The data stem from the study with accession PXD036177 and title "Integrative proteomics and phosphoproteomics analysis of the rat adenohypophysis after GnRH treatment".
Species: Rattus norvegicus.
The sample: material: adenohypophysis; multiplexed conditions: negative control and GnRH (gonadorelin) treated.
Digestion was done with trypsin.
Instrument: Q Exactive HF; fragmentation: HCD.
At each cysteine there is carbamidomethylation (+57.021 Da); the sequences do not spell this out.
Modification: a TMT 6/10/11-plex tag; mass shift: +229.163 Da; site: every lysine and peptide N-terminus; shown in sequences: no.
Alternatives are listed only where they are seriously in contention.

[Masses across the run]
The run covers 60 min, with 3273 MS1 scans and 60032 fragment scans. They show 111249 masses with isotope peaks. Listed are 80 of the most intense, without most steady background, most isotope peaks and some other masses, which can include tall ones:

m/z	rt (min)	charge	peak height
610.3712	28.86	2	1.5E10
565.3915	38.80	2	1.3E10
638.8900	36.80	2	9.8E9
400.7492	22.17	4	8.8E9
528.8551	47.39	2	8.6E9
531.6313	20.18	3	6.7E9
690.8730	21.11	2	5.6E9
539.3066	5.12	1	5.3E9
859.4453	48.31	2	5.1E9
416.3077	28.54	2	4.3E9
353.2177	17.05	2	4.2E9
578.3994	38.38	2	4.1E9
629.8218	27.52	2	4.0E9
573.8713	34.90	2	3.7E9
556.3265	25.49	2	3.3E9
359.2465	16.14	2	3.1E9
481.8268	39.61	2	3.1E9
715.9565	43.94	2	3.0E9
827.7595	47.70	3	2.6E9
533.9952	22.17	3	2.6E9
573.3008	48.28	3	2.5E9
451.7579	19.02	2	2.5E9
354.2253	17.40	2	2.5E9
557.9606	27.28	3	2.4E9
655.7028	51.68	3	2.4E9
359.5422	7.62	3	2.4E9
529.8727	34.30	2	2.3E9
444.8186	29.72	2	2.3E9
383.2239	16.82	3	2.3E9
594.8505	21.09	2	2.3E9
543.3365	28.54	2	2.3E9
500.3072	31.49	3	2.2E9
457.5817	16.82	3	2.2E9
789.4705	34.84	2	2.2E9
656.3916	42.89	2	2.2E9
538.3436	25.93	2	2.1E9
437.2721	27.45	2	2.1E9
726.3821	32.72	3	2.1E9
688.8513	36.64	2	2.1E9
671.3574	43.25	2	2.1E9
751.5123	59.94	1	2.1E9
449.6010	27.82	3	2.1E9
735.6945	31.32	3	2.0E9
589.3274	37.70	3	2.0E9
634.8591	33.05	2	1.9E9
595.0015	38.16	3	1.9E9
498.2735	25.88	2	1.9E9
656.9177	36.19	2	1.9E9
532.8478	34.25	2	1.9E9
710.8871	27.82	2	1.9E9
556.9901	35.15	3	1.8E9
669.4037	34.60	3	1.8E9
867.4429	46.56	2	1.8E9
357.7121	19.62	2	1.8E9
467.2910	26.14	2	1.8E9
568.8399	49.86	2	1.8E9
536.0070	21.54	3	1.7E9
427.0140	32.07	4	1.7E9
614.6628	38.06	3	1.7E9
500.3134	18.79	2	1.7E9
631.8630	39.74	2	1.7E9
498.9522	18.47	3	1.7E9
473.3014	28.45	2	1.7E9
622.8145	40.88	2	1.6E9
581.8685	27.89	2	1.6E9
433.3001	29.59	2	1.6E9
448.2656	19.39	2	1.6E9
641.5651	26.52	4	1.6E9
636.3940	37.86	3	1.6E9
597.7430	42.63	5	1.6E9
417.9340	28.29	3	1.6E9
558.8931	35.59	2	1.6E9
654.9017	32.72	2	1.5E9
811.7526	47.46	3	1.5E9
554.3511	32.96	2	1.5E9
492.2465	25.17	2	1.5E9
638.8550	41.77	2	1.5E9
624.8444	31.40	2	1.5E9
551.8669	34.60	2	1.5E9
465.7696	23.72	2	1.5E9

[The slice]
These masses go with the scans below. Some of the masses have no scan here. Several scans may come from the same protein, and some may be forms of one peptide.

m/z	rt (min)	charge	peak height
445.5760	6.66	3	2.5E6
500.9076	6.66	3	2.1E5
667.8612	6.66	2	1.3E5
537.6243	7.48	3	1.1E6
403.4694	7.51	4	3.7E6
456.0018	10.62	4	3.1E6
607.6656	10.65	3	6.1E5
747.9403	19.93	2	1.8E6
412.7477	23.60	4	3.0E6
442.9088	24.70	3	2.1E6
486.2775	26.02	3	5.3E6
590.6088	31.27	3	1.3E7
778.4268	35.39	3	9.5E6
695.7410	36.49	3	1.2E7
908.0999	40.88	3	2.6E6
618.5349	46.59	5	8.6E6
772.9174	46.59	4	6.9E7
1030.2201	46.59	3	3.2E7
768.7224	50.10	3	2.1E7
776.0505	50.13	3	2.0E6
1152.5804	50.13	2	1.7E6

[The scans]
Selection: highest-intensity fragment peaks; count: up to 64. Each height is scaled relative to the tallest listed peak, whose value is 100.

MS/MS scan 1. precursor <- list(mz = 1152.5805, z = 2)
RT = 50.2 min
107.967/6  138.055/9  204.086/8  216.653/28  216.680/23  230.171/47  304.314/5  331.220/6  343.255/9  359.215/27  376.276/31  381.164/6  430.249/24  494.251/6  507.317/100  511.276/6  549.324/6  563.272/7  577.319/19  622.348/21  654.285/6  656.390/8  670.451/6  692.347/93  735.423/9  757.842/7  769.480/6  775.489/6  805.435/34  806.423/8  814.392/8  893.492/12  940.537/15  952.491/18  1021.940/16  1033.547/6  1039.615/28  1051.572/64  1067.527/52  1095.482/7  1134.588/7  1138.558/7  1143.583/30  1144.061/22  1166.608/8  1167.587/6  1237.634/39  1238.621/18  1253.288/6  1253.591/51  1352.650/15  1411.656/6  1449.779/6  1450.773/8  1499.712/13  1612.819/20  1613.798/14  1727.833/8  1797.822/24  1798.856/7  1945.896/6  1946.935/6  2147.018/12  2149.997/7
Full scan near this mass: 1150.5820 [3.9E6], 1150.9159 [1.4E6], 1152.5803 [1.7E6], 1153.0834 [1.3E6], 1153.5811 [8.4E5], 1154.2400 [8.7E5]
Best candidate: EAFDLFDADGTGTIDMK (99%)
Assigned peaks:
230.171 tag ion
331.220 a1
359.215 b1
376.276 y1
430.249 b2
507.317 y2
549.324 a3
577.319 b3
622.348 y3
692.347 b4
735.423 y4
805.435 b5
893.492 y6
952.491 b6
1033.547 y8-H2O
1051.572 y8
1067.527 b7
1138.558 b8
1143.583 prec-H2O 2+
1144.061 prec-NH3 2+
1166.608 y9
1237.634 y10
1253.591 b9
1352.650 y11
1411.656 b11
1499.712 y12
1612.819 y13
1727.833 y14
1797.822 b15

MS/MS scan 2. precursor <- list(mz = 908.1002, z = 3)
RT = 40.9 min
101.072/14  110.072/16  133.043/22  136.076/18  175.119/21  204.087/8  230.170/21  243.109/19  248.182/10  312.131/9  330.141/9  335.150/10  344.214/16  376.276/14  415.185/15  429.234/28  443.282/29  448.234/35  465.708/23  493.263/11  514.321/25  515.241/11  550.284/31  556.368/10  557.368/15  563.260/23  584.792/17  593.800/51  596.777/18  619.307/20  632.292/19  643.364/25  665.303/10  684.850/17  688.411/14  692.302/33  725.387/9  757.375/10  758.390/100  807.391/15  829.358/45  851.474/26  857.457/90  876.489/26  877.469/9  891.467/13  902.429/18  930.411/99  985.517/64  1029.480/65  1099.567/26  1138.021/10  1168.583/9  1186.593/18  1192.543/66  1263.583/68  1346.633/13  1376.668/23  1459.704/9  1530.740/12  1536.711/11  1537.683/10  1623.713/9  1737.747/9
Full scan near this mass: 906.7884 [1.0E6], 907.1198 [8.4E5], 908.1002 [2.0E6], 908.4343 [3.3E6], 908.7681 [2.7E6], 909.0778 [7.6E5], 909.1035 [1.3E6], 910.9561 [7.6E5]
Best candidate: NVAEDVQNSCLAYVTHEDICR (99%)
Assigned peaks:
101.072 immonium Q
110.072 immonium H
133.043 immonium C(cam)
136.076 immonium Y
175.119 y1
230.170 tag ion
243.109 internal QN
312.131 internal QNS-H2O
330.141 internal QNS
335.150 y2
344.214 b1
415.185 y6 2+
443.282 b2
448.234 y3
465.708 y7 2+
514.321 b3
515.241 y8 2+
563.260 y4
596.777 y9 2+
632.292 y10 2+
643.364 b4
692.302 y5
758.390 b5
829.358 y6
857.457 b6
902.429 prec-NH3 3+
930.411 y7
985.517 b7
1029.480 y8
1099.567 b8
1138.021 b18 2+
1168.583 b9-H2O
1186.593 b9
1192.543 y9
1263.583 y10
1346.633 b10
1376.668 y11
1459.704 b11
1530.740 b12
1536.711 y12
1623.713 y13
1737.747 y14

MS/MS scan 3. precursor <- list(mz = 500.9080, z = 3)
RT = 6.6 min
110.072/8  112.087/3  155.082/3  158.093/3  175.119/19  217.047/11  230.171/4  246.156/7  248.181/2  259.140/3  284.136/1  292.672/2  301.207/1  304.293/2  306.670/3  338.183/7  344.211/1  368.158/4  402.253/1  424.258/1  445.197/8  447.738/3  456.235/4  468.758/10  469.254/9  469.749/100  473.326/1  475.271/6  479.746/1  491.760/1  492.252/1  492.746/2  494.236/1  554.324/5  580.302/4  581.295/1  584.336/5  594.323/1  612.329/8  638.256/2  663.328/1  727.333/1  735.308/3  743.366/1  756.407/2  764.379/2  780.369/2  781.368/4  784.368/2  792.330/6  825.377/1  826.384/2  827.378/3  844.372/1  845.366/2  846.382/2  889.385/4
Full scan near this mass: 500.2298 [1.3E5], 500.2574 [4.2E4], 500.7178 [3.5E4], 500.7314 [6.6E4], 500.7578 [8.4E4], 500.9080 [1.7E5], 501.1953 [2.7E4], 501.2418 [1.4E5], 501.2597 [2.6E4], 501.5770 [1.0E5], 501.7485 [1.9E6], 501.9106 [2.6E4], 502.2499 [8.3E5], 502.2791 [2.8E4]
Best candidate: SASHPGPCSSER (99%)
Assigned peaks:
110.072 immonium H
112.087 immonium R-NH3
158.093 y1-NH3
175.119 y1
230.171 tag ion
306.670 b4 2+
368.158 y6 2+
445.197 y8 2+
475.271 b3
584.336 a4
594.323 b4-H2O
612.329 b4
638.256 y5
735.308 y6
792.330 y7
889.385 y8

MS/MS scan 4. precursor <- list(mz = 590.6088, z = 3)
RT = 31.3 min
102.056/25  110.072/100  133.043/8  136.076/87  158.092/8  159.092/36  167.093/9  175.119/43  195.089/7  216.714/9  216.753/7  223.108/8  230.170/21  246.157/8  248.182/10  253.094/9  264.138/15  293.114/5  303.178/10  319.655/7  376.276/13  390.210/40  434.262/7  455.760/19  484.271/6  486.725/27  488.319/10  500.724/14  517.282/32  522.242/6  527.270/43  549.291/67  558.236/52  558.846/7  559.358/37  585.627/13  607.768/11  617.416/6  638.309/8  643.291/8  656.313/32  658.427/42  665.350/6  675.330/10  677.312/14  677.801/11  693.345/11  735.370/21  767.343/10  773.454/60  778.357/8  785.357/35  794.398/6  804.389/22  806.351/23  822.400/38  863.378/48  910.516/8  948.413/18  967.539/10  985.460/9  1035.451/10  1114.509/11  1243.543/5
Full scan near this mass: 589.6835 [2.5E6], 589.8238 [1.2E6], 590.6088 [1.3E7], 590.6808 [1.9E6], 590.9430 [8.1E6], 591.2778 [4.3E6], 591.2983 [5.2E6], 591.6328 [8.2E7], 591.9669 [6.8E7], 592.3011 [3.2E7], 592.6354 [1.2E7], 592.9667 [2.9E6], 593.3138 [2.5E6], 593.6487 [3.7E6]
Best candidate: GFDWSYEEHSGAR (99%)
Assigned peaks:
102.056 immonium E
110.072 immonium H
136.076 immonium Y
158.092 y1-NH3
159.092 immonium W
175.119 y1
230.170 tag ion
246.157 y2
264.138 y5 2+
293.114 internal YE
303.178 y3
319.655 y6-H2O 2+
390.210 y4
434.262 b2
527.270 y5
549.291 b3
638.309 y6-H2O
656.313 y6
735.370 b4
767.343 y7-H2O
785.357 y7
804.389 b5-H2O
822.400 b5
948.413 y8
985.460 b6
1035.451 y9
1114.509 b7
1243.543 b8

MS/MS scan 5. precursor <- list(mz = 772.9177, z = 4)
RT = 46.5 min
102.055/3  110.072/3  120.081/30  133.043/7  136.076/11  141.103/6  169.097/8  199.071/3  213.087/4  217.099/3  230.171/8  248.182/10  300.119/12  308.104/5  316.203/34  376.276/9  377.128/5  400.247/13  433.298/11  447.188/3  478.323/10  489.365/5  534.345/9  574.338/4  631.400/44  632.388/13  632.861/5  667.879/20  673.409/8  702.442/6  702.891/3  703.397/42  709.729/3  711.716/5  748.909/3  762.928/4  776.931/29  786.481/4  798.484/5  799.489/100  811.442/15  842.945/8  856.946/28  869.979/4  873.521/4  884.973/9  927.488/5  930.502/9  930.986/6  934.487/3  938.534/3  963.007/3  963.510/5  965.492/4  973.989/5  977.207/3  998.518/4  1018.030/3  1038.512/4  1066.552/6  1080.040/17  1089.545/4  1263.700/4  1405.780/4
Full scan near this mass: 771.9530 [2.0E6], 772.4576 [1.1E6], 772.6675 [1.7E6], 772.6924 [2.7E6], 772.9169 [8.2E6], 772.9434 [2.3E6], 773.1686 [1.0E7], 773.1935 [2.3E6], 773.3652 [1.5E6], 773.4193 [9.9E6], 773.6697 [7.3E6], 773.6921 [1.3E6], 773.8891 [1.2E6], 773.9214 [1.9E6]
Best candidate: GSVTVLSGYAADEITHCIRPQDIK (90%)
Assigned peaks:
102.055 immonium E
110.072 immonium H
133.043 immonium C(cam)
136.076 immonium Y
230.171 tag ion
376.276 y1
489.365 y2
574.338 b4
673.409 b5
748.909 y10 2+
786.481 b6
869.979 y12 2+
873.521 b7
927.488 y13 2+
963.007 y14 2+
963.510 y14 2+ M+1
998.518 y15 2+
1080.040 y16 2+

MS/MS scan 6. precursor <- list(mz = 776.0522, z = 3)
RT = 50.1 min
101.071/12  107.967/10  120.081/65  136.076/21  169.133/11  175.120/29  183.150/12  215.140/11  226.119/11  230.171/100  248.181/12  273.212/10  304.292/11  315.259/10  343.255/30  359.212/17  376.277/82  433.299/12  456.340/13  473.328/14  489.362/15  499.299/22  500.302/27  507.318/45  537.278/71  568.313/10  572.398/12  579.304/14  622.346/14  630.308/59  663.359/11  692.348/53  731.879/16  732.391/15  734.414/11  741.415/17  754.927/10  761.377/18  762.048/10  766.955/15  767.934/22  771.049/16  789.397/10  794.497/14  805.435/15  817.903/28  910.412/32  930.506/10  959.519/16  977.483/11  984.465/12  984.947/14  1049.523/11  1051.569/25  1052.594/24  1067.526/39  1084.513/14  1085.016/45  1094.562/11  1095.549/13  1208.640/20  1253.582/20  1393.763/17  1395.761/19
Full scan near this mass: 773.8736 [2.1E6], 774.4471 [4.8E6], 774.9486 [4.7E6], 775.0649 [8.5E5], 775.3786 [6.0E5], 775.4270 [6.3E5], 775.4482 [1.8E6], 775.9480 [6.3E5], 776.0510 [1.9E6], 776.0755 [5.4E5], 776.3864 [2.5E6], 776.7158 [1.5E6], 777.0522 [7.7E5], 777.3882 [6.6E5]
Best candidate: EAFDLFDADGTGTIDMK with a sodium ion in place of a proton (+21.982 Da) (unlocalised) (40%)
Assigned peaks:
120.081 immonium F
230.171 tag ion
359.212 b1
376.277 y1
507.318 y2
537.278 y8 2+
630.308 y10 2+
692.348 b4
805.435 b5
817.903 y13 2+
984.465 y16 2+
1049.523 b7-H2O
1067.526 b7
1253.582 b9

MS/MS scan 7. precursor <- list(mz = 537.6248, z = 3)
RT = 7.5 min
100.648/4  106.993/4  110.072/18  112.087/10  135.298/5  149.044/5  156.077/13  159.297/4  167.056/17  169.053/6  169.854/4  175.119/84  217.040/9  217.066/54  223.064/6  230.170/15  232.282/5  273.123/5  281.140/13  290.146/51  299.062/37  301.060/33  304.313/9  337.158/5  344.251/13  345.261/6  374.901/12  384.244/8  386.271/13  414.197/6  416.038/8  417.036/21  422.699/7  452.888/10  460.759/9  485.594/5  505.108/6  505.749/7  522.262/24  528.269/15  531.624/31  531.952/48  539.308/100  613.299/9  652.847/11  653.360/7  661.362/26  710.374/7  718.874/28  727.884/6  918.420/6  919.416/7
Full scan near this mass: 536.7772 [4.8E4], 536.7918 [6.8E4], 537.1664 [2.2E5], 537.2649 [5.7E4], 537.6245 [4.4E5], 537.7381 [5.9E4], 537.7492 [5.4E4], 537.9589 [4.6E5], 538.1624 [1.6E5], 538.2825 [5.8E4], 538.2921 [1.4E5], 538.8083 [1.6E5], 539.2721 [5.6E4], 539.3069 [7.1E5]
Best candidate: RPAAAAPADRDDR (90%)
Assigned peaks:
112.087 immonium R-NH3
175.119 y1
230.170 tag ion
273.123 y2-NH3
281.140 y4 2+
290.146 y2
384.244 b6 2+
386.271 b1
422.699 y7 2+
531.624 prec-H2O 3+
531.952 prec-NH3 3+
613.299 y12 2+
652.847 b11-NH3 2+
661.362 b11 2+
718.874 b12 2+

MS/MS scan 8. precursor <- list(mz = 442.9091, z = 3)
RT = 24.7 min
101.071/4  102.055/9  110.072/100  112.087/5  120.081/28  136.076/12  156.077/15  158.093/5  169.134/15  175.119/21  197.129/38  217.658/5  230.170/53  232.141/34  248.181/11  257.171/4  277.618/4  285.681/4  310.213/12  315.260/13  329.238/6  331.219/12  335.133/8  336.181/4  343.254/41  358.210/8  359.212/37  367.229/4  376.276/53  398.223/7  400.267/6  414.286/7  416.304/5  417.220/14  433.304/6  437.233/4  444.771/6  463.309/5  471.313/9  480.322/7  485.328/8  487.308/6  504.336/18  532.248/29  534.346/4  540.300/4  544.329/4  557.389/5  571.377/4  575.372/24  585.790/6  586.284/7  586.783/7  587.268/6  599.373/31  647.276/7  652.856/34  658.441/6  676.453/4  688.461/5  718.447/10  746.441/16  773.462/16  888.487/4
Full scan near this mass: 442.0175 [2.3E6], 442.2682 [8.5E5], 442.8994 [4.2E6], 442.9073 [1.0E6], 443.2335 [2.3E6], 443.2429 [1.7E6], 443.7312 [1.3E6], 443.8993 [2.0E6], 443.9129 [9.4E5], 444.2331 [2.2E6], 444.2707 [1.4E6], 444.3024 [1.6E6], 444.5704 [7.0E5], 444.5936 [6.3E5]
Best candidate: LAANFHPDGR (99%)
Assigned peaks:
110.072 immonium H
112.087 immonium R-NH3
120.081 immonium F
158.093 y1-NH3
175.119 y1
230.170 tag ion
232.141 y2
315.260 a1
343.254 b1
437.233 prec-NH3 3+
485.328 b3
571.377 a4
599.373 b4
718.447 a5
746.441 b5

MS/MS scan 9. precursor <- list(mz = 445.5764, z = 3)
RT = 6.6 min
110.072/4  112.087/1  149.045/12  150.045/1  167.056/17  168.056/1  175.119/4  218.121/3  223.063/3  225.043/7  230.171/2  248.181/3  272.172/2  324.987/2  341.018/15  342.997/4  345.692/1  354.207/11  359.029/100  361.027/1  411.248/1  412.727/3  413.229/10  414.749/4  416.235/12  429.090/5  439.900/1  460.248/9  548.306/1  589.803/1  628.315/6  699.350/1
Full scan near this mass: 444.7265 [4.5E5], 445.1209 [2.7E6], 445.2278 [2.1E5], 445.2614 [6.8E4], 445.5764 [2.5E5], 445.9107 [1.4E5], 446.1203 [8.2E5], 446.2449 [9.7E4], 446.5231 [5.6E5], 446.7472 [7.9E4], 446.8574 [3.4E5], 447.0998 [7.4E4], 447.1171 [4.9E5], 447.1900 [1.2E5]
Best candidate: ADPDAAHRPR (99%)
Assigned peaks:
110.072 immonium H
112.087 immonium R-NH3
175.119 y1
230.171 tag ion
272.172 y2
345.692 y6-NH3 2+
354.207 y6 2+
411.248 y3-NH3
416.235 b2
439.900 prec-NH3 3+
460.248 y8 2+
548.306 y4-NH3
628.315 b4
699.350 b5

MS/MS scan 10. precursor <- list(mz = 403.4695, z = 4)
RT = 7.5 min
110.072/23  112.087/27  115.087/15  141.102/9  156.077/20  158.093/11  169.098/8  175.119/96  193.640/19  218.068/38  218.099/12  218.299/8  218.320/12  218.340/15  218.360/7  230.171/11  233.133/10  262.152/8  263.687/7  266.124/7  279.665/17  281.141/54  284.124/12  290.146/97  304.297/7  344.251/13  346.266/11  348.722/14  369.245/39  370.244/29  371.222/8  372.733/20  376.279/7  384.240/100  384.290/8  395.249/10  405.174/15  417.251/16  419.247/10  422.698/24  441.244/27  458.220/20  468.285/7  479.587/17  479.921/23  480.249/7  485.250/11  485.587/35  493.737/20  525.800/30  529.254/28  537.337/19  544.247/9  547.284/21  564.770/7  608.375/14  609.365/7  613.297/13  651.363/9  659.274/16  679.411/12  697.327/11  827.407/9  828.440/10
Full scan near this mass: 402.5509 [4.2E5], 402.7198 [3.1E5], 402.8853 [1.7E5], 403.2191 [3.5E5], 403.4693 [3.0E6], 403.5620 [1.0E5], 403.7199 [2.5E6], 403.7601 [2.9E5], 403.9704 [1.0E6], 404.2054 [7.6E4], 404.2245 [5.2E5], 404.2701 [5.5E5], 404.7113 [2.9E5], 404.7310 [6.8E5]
Same neutral mass as scan 7, in a different charge state and at about the same time. Shared peaks include scan 7's b6 2+, y1, y2, y4 2+, y7 2+ and y12 2+.
Best candidate: RPAAAAPADRDDR (99%)
Assigned peaks:
112.087 immonium R-NH3
141.102 internal PA-CO
158.093 y1-NH3
169.098 internal PA
175.119 y1
193.640 b1 2+
230.171 tag ion
281.141 y4 2+
284.124 internal PAD
290.146 y2
348.722 b5 2+
384.240 b6 2+
405.174 y3
422.698 y7 2+
441.244 b11 3+
458.220 y8 2+
468.285 b8 2+
479.587 b12 3+
479.921 b12 3+ M+1
493.737 y9 2+
525.800 b9 2+
529.254 y10 2+
537.337 b3-NH3
544.247 y4-NH3
564.770 y11 2+
608.375 b4-NH3
613.297 y12 2+
659.274 y5-NH3
679.411 b5-NH3

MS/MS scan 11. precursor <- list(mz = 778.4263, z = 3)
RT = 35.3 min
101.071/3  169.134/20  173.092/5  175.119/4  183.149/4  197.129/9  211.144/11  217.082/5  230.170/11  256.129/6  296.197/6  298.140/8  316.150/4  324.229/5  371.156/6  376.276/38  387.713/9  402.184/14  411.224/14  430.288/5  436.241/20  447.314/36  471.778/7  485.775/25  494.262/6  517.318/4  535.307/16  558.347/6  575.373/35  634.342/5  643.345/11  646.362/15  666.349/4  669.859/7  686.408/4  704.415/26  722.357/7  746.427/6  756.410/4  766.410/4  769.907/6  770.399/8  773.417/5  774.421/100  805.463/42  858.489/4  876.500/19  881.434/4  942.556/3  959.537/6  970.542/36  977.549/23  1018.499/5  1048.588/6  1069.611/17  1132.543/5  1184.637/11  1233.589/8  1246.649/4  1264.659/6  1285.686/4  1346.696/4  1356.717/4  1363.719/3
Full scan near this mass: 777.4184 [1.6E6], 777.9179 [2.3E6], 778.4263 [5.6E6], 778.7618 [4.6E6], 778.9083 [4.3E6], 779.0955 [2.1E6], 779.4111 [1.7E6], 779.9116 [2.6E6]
Best candidate: SLSEQPVVDTATATEQAK (99%)
Assigned peaks:
101.071 immonium Q
169.134 internal PV-CO
173.092 internal TA
197.129 internal PV
217.082 internal SE
230.170 tag ion
296.197 internal PVV
298.140 internal VDT-H2O
316.150 internal VDT
376.276 y1
411.224 internal PVVD
430.288 b2
447.314 y2
517.318 b3
558.347 y3-NH3
575.373 y3
646.362 b4
686.408 y4-H2O
704.415 y4
746.427 a5
756.410 b5-H2O
774.421 b5
805.463 y5
858.489 y6-H2O
876.500 y6
959.537 y7-H2O
970.542 b7
977.549 y7
1048.588 y8
1069.611 b8
1184.637 b9
1246.649 y10-H2O
1264.659 y10
1285.686 b10
1346.696 y11-NH3
1356.717 b11
1363.719 y11

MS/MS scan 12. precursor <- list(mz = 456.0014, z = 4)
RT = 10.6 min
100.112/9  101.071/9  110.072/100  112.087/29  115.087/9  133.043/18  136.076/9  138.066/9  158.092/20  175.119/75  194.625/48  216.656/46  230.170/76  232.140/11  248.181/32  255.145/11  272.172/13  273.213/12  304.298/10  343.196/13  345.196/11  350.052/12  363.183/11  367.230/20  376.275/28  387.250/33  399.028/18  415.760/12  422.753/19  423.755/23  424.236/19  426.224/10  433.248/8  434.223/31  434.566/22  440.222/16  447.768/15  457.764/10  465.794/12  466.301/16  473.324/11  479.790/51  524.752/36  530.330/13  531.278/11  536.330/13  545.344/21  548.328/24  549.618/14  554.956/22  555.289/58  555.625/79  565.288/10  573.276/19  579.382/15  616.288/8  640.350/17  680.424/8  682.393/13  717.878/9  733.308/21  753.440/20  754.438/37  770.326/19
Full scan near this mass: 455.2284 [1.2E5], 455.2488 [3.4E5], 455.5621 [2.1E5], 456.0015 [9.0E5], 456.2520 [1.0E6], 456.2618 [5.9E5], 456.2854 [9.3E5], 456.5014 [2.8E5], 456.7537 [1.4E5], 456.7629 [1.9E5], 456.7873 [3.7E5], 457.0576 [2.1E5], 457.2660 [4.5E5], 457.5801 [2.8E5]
Best candidate: AKDGQICSDRGR (99%)
Assigned peaks:
101.071 immonium Q
112.087 immonium R-NH3
133.043 immonium C(cam)
158.092 y1-NH3
175.119 y1
194.625 y3 2+
230.170 tag ion
232.140 y2
273.213 a1
387.250 b3 2+
415.760 b4 2+
479.790 b5 2+
524.752 y9 2+
536.330 b6 2+
573.276 y5-NH3
733.308 y6-NH3

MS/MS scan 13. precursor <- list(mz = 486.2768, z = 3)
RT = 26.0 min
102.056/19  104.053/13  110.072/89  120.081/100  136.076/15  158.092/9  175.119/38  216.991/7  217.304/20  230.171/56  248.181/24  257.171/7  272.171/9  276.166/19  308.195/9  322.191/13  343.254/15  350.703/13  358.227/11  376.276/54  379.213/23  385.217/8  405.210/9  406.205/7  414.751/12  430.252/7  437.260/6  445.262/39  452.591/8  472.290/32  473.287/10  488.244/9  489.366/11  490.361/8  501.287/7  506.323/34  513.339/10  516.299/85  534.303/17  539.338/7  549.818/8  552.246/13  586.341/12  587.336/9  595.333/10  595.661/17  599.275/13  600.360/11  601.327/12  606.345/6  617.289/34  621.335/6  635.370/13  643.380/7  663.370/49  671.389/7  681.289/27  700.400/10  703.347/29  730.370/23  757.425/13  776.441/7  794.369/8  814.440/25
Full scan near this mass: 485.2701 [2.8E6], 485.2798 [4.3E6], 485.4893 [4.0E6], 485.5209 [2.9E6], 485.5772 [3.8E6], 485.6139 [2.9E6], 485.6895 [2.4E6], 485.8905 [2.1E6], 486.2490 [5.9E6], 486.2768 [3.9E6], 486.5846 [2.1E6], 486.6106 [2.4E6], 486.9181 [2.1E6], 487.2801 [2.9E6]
Best candidate: IYHGGVEPSLR (99%)
Assigned peaks:
102.056 immonium E
110.072 immonium H
136.076 immonium Y
158.092 y1-NH3
175.119 y1
230.171 tag ion
322.191 b3 2+
343.254 b1
350.703 b4 2+
379.213 b5 2+
472.290 y4
506.323 b2
601.327 y5
643.380 b3
700.400 b4
757.425 b5
814.440 y8

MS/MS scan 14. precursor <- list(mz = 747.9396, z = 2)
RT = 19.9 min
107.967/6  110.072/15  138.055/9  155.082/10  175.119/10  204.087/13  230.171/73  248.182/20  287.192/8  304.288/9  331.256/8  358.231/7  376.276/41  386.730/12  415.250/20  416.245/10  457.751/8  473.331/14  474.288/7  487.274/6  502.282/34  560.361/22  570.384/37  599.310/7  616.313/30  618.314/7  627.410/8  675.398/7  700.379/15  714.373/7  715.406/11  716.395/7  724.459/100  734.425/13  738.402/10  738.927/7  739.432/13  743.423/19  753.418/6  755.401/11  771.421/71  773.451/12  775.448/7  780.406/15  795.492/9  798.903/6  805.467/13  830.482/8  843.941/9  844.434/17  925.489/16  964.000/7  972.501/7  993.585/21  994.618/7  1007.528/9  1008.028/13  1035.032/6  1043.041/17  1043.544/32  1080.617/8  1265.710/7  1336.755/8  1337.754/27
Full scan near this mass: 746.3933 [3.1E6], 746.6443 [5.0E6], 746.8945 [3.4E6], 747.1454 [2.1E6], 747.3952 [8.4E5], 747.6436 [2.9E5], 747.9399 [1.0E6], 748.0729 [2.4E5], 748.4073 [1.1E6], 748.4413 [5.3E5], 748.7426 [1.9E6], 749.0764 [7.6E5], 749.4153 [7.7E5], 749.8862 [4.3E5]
Best candidate: GQSPTAPGPPK (99%)
Assigned peaks:
155.082 internal PG
230.171 tag ion
287.192 b1
376.276 y1
415.250 b2
473.331 y2
474.288 a3
502.282 b3
570.384 y3
627.410 y4
700.379 b5
724.459 y5
738.927 prec-H2O 2+
739.432 prec-NH3 2+
743.423 a6
753.418 b6-H2O
771.421 b6
795.492 y6
925.489 b8
993.585 y8
1080.617 y9

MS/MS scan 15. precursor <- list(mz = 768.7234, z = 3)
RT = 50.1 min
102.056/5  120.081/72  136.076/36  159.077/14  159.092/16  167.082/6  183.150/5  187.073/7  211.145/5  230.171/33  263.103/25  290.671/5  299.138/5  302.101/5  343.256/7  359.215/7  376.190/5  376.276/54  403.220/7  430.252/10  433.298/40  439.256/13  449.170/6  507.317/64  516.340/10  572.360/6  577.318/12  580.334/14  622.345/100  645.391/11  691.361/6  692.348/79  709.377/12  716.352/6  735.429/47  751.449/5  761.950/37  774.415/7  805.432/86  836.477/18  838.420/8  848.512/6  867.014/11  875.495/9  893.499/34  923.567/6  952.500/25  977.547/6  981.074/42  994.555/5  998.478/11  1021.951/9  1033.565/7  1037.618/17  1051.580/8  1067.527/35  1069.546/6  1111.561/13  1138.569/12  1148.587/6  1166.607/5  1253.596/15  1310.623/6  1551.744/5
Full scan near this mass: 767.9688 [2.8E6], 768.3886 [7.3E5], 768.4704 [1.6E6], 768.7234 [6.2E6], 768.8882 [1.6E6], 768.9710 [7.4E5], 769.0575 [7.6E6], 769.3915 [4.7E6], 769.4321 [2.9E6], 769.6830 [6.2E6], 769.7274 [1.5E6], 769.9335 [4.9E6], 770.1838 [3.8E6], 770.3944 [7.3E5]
Same neutral mass as scan 1, in a different charge state and at about the same time. Recurring here: scan 1's b9, y1, y2, y3, y4, y6, y8 and y9.
Best candidate: EAFDLFDADGTGTIDMK (99%)
Assigned peaks:
102.056 immonium E
120.081 immonium F
159.077 internal GT
187.073 internal DA
230.171 tag ion
263.103 internal FD
302.101 internal DAD
359.215 b1
376.190 internal FDL
376.276 y1
430.252 b2
449.170 internal FDAD
507.317 y2
577.318 b3
622.345 y3
692.348 b4
735.429 y4
805.432 b5
836.477 y5
875.495 y6-H2O
893.499 y6
952.500 b6
994.555 y7
1033.565 y8-H2O
1051.580 y8
1067.527 b7
1138.569 b8
1148.587 y9-H2O
1166.607 y9
1253.596 b9
1310.623 b10

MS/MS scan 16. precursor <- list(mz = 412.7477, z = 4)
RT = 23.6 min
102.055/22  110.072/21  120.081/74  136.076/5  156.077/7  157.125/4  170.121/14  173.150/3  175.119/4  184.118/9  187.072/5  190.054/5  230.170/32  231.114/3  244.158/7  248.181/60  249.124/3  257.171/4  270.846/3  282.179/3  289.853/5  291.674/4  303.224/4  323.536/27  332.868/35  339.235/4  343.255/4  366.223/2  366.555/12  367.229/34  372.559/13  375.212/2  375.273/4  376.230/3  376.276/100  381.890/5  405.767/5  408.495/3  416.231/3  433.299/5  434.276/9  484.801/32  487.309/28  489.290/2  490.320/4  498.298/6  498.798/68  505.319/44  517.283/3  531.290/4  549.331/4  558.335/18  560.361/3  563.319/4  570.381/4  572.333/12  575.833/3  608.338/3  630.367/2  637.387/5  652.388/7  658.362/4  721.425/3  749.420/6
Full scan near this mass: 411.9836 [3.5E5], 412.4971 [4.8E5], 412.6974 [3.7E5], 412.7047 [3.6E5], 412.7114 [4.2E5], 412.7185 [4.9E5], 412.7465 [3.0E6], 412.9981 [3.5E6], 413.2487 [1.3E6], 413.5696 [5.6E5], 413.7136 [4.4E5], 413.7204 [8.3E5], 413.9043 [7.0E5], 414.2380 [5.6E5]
Best candidate: none found

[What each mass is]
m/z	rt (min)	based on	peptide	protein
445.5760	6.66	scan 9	ADPDAAHRPR	Alkbh5
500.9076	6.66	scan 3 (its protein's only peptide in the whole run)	SASHPGPCSSER	Plekha3 (rests on one peptide)
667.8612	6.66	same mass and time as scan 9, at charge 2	ADPDAAHRPR	Alkbh5
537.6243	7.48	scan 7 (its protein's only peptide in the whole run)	RPAAAAPADRDDR	Bcr (rests on one peptide)
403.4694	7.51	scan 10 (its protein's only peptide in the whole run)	RPAAAAPADRDDR	Bcr (rests on one peptide)
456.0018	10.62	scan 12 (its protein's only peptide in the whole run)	AKDGQICSDRGR	Integrin beta (A6IRK0) (rests on one peptide)
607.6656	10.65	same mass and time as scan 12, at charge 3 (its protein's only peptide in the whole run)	AKDGQICSDRGR	Integrin beta (A6IRK0) (rests on one peptide)
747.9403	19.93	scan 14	GQSPTAPGPPK	Map6
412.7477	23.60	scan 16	no label	-
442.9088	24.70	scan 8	LAANFHPDGR	Tbc1d25
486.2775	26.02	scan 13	IYHGGVEPSLR	Tbc1d25
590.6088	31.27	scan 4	GFDWSYEEHSGAR	Nelfe
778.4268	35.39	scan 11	SLSEQPVVDTATATEQAK	Nelfe
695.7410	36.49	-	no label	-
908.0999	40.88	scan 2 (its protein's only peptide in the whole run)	NVAEDVQNSCLAYVTHEDICR	E2f4 (rests on one peptide)
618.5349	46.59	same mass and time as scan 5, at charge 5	GSVTVLSGYAADEITHCIRPQDIK	Alkbh5
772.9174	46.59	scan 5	GSVTVLSGYAADEITHCIRPQDIK	Alkbh5
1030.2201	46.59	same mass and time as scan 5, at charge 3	GSVTVLSGYAADEITHCIRPQDIK	Alkbh5
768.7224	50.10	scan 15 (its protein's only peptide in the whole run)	EAFDLFDADGTGTIDMK	Cetn2 (rests on one peptide)
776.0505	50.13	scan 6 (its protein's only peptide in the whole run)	EAFDLFDADGTGTIDMK with a sodium ion in place of a proton (+21.982 Da); the site is not settled (only a guess)	Cetn2, if the peptide is right (rests on one peptide)
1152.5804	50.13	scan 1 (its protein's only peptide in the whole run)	EAFDLFDADGTGTIDMK	Cetn2 (rests on one peptide)

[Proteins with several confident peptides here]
- Scans 4 and 11: 2 peptides of Negative elongation factor E (Nelfe, A0A8J8XR86). These scans cover residues 67-84 and 183-195 of its 387 residues.
- Scans 5 and 9: 2 peptides of RNA demethylase ALKBH5 (Alkbh5, D3ZKD3). These scans cover residues 252-275 and 330-339 of its 395 residues.
- Scans 8 and 13: 2 peptides of TBC1 domain family member 25 (Tbc1d25, B1WBS1). These scans cover residues 224-234 and 362-371 of its 688 residues.